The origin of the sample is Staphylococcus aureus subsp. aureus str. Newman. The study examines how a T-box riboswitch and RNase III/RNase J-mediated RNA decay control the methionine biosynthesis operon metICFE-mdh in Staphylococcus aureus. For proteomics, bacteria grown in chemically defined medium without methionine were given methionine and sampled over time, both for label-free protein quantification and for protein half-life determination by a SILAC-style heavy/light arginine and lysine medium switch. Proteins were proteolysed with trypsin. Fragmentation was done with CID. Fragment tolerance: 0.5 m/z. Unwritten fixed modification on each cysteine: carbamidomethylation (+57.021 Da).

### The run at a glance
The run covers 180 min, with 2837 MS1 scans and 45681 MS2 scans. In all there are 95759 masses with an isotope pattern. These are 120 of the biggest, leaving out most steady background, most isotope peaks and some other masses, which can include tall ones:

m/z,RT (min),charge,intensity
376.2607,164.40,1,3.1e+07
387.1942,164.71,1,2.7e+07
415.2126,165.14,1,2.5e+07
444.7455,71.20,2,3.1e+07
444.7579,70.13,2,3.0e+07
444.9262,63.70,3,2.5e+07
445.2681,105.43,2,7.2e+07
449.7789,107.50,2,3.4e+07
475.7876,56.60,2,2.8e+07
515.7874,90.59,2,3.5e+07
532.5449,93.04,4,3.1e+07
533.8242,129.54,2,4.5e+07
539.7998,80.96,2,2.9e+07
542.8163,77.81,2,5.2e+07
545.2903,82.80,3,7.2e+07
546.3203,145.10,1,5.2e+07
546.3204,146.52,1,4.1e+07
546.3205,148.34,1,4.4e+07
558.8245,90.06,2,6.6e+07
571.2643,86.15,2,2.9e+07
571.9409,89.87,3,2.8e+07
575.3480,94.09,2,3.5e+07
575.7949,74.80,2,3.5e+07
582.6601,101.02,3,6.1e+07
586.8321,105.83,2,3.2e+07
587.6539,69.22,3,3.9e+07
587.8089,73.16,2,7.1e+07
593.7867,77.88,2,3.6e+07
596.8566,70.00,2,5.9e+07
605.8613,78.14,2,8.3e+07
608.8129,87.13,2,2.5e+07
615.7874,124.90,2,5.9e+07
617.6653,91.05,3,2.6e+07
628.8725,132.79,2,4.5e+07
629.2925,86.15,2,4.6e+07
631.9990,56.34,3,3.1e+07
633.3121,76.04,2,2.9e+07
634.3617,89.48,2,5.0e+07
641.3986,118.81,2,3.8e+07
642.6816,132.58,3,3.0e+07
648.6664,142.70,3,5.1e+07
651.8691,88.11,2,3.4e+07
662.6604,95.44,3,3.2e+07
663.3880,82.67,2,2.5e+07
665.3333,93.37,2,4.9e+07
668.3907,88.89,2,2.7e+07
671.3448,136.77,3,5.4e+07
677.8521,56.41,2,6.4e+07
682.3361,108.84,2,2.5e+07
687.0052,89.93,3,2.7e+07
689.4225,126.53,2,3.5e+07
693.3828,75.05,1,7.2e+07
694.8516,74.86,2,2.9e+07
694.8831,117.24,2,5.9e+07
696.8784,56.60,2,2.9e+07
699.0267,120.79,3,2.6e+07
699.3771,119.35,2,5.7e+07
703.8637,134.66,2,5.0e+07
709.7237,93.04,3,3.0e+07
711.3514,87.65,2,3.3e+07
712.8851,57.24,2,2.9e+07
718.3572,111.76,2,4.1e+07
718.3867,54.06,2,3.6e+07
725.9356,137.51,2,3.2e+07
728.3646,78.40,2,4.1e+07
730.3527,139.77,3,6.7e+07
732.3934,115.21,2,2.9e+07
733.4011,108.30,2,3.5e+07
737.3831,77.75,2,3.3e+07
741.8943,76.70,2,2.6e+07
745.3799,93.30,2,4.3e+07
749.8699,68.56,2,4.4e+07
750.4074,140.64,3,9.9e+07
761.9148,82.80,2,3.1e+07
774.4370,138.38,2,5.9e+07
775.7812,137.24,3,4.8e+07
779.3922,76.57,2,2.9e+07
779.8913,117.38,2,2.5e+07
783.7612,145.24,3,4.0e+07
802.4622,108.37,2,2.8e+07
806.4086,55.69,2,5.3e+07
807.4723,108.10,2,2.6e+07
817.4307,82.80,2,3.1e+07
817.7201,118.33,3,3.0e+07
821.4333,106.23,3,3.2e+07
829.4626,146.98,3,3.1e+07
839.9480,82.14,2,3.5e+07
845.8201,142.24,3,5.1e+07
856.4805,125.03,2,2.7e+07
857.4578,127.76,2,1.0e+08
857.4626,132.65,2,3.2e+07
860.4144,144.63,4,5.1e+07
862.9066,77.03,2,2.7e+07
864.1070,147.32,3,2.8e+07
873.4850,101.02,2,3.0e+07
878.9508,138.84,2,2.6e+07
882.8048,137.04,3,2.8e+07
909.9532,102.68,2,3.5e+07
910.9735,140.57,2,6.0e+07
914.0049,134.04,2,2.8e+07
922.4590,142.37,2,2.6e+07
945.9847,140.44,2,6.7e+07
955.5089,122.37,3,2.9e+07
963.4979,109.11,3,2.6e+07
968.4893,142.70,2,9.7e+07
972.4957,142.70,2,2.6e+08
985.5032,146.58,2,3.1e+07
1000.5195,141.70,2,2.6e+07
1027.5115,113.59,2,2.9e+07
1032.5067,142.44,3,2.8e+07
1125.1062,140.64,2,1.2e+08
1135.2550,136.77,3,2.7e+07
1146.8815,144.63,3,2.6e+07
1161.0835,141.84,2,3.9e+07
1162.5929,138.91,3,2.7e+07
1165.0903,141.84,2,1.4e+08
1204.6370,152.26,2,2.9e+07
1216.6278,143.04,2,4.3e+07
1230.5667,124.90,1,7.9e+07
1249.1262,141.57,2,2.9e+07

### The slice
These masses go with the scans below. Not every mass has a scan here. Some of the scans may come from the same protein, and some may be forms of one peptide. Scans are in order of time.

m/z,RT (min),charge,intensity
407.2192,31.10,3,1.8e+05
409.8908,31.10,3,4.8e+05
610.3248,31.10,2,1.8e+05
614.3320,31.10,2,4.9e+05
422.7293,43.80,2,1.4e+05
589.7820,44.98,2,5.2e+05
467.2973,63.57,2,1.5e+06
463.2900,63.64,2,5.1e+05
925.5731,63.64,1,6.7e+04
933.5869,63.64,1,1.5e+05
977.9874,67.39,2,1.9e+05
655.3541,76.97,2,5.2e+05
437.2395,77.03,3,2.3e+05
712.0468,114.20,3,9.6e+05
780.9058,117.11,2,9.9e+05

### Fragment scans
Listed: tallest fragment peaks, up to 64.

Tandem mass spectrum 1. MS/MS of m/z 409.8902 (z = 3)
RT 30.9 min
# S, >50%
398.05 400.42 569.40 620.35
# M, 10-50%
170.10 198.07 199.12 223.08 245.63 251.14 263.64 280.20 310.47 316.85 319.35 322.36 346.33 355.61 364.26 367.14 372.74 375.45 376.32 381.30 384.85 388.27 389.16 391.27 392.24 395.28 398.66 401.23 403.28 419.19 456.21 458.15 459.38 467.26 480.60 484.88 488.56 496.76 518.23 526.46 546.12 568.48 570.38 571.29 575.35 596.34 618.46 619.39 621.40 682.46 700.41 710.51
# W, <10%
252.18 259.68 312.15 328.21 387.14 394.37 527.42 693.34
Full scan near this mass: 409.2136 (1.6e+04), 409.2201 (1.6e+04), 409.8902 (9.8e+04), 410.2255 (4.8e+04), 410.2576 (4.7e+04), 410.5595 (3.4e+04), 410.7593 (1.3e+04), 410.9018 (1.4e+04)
Call: AHLPVNENTPK(+8.01)
Confidence: 0.95
Protein: Threonine synthase (thrC, A0A0H3KG89)
Explained peaks: 467.26 = y4, 596.34 = y5 +E, 355.61 = y6++ +N, 419.19 = b4, 518.23 = b5 +V, 259.68 = b5++, 316.85 = b6++ +N, 381.30 = b7++ +E

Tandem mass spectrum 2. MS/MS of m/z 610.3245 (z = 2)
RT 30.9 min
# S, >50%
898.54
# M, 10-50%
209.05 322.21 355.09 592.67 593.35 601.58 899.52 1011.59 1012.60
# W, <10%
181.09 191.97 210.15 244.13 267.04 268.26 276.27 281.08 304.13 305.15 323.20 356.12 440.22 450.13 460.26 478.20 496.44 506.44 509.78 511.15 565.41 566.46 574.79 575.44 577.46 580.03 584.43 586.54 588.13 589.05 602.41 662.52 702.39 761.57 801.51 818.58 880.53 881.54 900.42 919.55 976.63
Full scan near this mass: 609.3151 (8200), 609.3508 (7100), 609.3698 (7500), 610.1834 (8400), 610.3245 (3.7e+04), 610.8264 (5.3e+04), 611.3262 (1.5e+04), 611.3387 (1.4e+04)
Call: AHLPVNENTPK
Confidence: 0.99
Protein: Threonine synthase (thrC, A0A0H3KG89)
Explained peaks: 588.13 = y5, 898.54 = y8 +PVN, 1011.59 = y9 +L, 506.44 = y9++, 574.79 = y10++ +H, 209.05 = b2 +AH, 322.21 = b3 +L, 880.53 = y8-H2O, 304.13 = b3-H2O, 601.58 = p-H2O++, 899.52 = y8 M+1, 1012.60 = y9 M+1

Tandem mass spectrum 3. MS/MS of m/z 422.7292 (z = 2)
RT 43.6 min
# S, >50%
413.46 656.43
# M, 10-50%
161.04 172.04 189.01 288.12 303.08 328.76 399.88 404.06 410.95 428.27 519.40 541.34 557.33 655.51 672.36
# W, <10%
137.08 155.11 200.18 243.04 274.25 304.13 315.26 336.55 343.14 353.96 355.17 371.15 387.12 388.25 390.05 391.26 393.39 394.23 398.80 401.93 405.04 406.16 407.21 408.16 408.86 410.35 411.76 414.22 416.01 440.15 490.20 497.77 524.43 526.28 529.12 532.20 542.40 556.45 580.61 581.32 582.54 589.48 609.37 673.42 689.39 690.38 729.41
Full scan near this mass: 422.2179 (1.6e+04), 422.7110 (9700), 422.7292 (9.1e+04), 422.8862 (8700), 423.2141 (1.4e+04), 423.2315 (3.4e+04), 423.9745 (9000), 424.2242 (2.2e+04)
Call: GMVMAVTK(+8.01)
Confidence: 0.99
Protein: Threonine synthase (thrC, A0A0H3KG89)
Explained peaks: 155.11 = y1 +K(+8.01), 355.17 = y3 +VT, 557.33 = y5 +MA, 656.43 = y6 +V, 328.76 = y6++, 189.01 = b2 +GM, 288.12 = b3 +V, 490.20 = b5 +MA, 137.08 = y1-H2O, 672.36 = b7-H2O, 161.04 = a2, 413.46 = p-H2O++, 673.42 = b7-H2O M+1

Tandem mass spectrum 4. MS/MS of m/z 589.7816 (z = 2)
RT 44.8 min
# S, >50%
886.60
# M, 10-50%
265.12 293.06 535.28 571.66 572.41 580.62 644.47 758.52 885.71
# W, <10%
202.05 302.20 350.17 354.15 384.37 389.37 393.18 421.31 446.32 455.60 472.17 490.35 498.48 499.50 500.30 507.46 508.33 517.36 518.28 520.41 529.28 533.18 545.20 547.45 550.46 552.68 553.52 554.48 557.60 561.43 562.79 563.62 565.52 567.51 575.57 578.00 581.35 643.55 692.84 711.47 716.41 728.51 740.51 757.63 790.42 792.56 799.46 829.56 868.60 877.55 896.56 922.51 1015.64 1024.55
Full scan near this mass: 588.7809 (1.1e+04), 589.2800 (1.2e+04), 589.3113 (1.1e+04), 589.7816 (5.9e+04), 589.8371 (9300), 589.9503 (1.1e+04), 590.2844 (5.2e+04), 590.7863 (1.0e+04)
Call: YEGANPTGSFK(+8.01)
Confidence: 0.99
Protein: Threonine synthase (thrC, A0A0H3KG89)
Explained peaks: 446.32 = y4, 644.47 = y6 +PT, 758.52 = y7 +N, 829.56 = y8 +A, 886.60 = y9 +G, 1015.64 = y10 +E, 508.33 = y10++, 293.06 = b2 +YE, 350.17 = b3 +G, 421.31 = b4 +A, 535.28 = b5 +N, 517.36 = b5-H2O, 518.28 = b5-NH3, 265.12 = a2 or y5-H2O++, 580.62 = p-H2O++

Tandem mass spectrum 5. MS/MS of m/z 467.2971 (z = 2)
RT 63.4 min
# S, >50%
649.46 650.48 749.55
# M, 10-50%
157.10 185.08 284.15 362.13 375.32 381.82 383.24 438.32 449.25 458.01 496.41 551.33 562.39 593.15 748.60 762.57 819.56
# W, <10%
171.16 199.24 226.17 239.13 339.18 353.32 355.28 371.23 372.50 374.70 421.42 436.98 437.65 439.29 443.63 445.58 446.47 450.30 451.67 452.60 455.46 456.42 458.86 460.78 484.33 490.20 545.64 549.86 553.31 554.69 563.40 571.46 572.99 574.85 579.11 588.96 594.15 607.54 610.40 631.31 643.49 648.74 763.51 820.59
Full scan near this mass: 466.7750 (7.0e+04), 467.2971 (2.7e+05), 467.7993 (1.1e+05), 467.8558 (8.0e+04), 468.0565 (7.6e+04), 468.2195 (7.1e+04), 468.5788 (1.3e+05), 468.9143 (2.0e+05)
Call: AIVVIPEGK(+8.01)
Confidence: 0.98
Protein: Threonine synthase (thrC, A0A0H3KG89)
Explained peaks: 438.32 = y4, 551.33 = y5 +I, 650.48 = y6 +V, 749.55 = y7 +V, 375.32 = y7++, 185.08 = b2 +AI, 284.15 = b3 +V, 383.24 = b4 +V, 496.41 = b5 +I, 593.15 = b6 +P, 157.10 = a2, 458.01 = p-H2O++, 439.29 = y4 M+1

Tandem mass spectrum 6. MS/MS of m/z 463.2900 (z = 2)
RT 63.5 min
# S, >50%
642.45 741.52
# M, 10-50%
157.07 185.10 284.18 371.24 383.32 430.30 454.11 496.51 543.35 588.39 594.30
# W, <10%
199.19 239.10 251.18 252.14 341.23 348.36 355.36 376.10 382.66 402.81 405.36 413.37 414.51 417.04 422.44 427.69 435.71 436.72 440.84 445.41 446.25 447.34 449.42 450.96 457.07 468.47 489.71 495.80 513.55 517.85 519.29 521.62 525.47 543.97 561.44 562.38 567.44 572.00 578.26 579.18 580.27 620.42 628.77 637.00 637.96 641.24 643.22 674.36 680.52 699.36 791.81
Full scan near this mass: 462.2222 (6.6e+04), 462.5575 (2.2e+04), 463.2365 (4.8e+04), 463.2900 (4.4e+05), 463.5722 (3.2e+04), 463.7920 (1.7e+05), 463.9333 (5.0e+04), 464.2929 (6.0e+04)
Relative to scan 5, this peptide measures about 8.01 Da lighter. Recurring here: that scan's b2, b3, b4 and b5. Moved by the same mass, divided by the ion's charge: scan 5's y4 to 430.30, y5 to 543.35, y6 to 642.45, y7 to 741.52, y7++ to 371.24.
Call: AIVVIPEGK
Confidence: 0.99
Protein: Threonine synthase (thrC, A0A0H3KG89)
Explained peaks: 430.30 = y4, 543.35 = y5 +I, 642.45 = y6 +V, 741.52 = y7 +V, 371.24 = y7++, 185.10 = b2 +AI, 284.18 = b3 +V, 383.32 = b4 +V, 496.51 = b5 +I, 157.07 = a2, 355.36 = a4, 454.11 = p-H2O++

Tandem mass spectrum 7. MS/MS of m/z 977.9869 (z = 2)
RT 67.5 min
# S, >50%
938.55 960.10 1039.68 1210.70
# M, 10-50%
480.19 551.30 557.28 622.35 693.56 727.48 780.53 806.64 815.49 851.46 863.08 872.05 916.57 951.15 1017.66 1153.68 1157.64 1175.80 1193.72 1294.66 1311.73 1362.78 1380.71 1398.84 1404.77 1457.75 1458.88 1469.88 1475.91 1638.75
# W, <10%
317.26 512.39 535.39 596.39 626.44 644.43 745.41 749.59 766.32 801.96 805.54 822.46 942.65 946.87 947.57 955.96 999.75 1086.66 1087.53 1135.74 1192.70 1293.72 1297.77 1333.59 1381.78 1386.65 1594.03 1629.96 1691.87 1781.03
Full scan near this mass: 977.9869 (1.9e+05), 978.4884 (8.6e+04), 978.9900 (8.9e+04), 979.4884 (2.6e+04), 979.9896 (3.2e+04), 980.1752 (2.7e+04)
Call: IVICASTGNTSASAAAYAAR
Confidence: 0.99
Protein: Threonine synthase (thrC, A0A0H3KG89)
Explained peaks: 317.26 = y3 +AAR, 480.19 = y4 +Y, 551.30 = y5 +A, 622.35 = y6 +A, 693.56 = y7 +A, 780.53 = y8 +S, 851.46 = y9 +A, 938.55 = y10 +S, 1039.68 = y11 +T, 1153.68 = y12 +N, 1210.70 = y13 +G, 1311.73 = y14 +T, 1398.84 = y15 +S, 1469.88 = y16 +A, 1629.96 = y17 +C, 815.49 = y17++, 872.05 = y18++ +I, 557.28 = b5, 644.43 = b6 +S, 745.41 = b7 +T, 916.57 = b9 +GN, 1017.66 = b10 +T, 1175.80 = b12 +SA, 1333.59 = b14 +SA, 1404.77 = b15 +A, 1475.91 = b16 +A, 1638.75 = b17 +Y, 1781.03 = b19 +AA, 1135.74 = y12-H2O, 1192.70 = y13-H2O, 1193.72 = y13-NH3, 1293.72 = y14-H2O, 1294.66 = y14-NH3, 1380.71 = y15-H2O, 806.64 = y17-H2O++, 863.08 = y18-H2O++, 626.44 = b6-H2O, 727.48 = b7-H2O, 999.75 = b10-H2O, 1086.66 = b11-H2O, 1087.53 = b11-NH3, 1157.64 = b12-H2O, 1386.65 = b15-H2O, 1457.75 = b16-H2O, 1691.87 = b18-H2O

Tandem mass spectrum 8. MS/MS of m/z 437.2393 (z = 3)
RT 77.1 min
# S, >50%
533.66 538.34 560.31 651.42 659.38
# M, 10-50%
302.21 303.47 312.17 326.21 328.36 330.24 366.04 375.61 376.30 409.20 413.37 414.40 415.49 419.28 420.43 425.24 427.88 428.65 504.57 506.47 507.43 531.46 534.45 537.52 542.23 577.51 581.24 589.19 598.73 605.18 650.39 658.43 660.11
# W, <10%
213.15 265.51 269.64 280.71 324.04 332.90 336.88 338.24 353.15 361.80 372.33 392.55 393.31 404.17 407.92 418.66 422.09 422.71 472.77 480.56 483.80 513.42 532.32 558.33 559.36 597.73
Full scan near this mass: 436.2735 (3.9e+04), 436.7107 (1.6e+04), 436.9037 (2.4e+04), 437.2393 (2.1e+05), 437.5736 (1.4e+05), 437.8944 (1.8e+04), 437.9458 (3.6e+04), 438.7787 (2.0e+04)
Call: R(+10.01)WQGLVEEFK(+8.01)
Confidence: 0.98
Protein: Threonine synthase (thrC, A0A0H3KG89)
Explained peaks: 302.21 = y2 +FK(+8.01), 560.31 = y4 +EE, 280.71 = y4++, 659.38 = y5 +V, 330.24 = y5++, 415.49 = y7++ +GL, 353.15 = b2 +R(+10.01)W, 538.34 = b4 +QG, 269.64 = b4++, 651.42 = b5 +L, 326.21 = b5++, 375.61 = b6++ +V

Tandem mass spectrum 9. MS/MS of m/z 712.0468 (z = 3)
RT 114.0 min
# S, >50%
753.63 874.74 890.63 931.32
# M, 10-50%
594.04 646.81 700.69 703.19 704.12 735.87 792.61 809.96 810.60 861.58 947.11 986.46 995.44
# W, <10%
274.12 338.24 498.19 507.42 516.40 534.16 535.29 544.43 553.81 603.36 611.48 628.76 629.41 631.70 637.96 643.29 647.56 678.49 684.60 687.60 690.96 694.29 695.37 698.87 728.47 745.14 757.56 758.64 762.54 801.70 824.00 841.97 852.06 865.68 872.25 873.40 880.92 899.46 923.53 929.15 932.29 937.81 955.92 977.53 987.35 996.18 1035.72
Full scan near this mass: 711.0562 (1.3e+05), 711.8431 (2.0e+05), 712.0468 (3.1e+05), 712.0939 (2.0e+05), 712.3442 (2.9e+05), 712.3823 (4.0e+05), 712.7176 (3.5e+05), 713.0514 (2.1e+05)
Call: SGEIELVNSVNPFR(+10.01)IEGQK(+8.01)
Confidence: 0.99
Protein: Threonine synthase (thrC, A0A0H3KG89)
Explained peaks: 553.81 = y9++, 603.36 = y10++ +V, 646.81 = y11++ +S, 704.12 = y12++ +N, 753.63 = y13++ +V, 809.96 = y14++ +L, 874.74 = y15++ +E, 931.32 = y16++ +I, 995.44 = y17++ +E, 274.12 = b3 +SGE, 516.40 = b5 +IE, 629.41 = b6 +L, 728.47 = b7 +V, 637.96 = y11-H2O++, 498.19 = b5-H2O

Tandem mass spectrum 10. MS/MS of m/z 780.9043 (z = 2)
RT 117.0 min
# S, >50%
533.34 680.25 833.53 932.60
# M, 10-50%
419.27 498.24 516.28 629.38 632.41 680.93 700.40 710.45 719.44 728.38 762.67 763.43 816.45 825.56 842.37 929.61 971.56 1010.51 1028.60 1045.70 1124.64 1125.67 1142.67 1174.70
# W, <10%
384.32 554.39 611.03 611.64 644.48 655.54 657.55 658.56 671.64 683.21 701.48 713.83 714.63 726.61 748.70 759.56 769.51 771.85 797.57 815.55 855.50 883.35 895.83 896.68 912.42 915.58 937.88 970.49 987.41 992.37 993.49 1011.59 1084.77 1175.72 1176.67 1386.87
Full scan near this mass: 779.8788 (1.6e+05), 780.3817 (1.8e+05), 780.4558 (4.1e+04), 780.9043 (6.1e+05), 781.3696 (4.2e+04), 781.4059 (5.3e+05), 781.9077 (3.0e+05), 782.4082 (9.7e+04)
Against scan 9, this peptide measures about 573.32 Da lighter. Recurring here: that scan's b5, b6 and b7. Shifted by that mass, divided by the ion's charge: scan 9's y16++ to 644.48 (y11++ here).
Call: SGEIELVNSVNPFR
Confidence: 0.99
Protein: Threonine synthase (thrC, A0A0H3KG89)
Explained peaks: 419.27 = y3 +PFR, 533.34 = y4 +N, 632.41 = y5 +V, 719.44 = y6 +S, 833.53 = y7 +N, 932.60 = y8 +V, 1045.70 = y9 +L, 1174.70 = y10 +E, 644.48 = y11++ +I, 516.28 = b5, 629.38 = b6 +L, 728.38 = b7 +V, 842.37 = b8 +N, 929.61 = b9 +S, 1028.60 = b10 +V, 1142.67 = b11 +N, 1386.87 = b13 +PF, 815.55 = y7-H2O, 816.45 = y7-NH3, 915.58 = y8-NH3, 498.24 = b5-H2O, 710.45 = b7-H2O, 825.56 = b8-NH3, 912.42 = b9-NH3, 1010.51 = b10-H2O, 1124.64 = b11-H2O, 771.85 = p-H2O++, 1175.72 = y10 M+1

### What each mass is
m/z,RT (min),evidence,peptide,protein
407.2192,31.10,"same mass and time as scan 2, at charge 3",AHLPVNENTPK,thrC
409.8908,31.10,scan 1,AHLPVNENTPK(+8.01),thrC
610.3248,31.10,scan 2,AHLPVNENTPK,thrC
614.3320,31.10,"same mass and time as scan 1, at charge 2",AHLPVNENTPK(+8.01),thrC
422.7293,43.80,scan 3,GMVMAVTK(+8.01),thrC
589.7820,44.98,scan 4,YEGANPTGSFK(+8.01),thrC
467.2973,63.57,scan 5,AIVVIPEGK(+8.01),thrC
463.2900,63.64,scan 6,AIVVIPEGK,thrC
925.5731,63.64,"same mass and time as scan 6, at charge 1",AIVVIPEGK,thrC
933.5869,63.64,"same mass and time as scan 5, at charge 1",AIVVIPEGK(+8.01),thrC
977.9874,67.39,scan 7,IVICASTGNTSASAAAYAAR,thrC
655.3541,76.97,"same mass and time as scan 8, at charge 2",R(+10.01)WQGLVEEFK(+8.01),thrC
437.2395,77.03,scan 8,R(+10.01)WQGLVEEFK(+8.01),thrC
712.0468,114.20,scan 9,SGEIELVNSVNPFR(+10.01)IEGQK(+8.01),thrC
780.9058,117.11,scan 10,SGEIELVNSVNPFR,thrC

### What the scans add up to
- Scans 1, 2, 3, 4, 5, 6, 7, 8, 9 and 10: 8 peptides of Threonine synthase (thrC, A0A0H3KG89). These scans cover residues 3-23, 51-61, 64-71, 79-98, 103-111 and 147-165 of its 353 residues.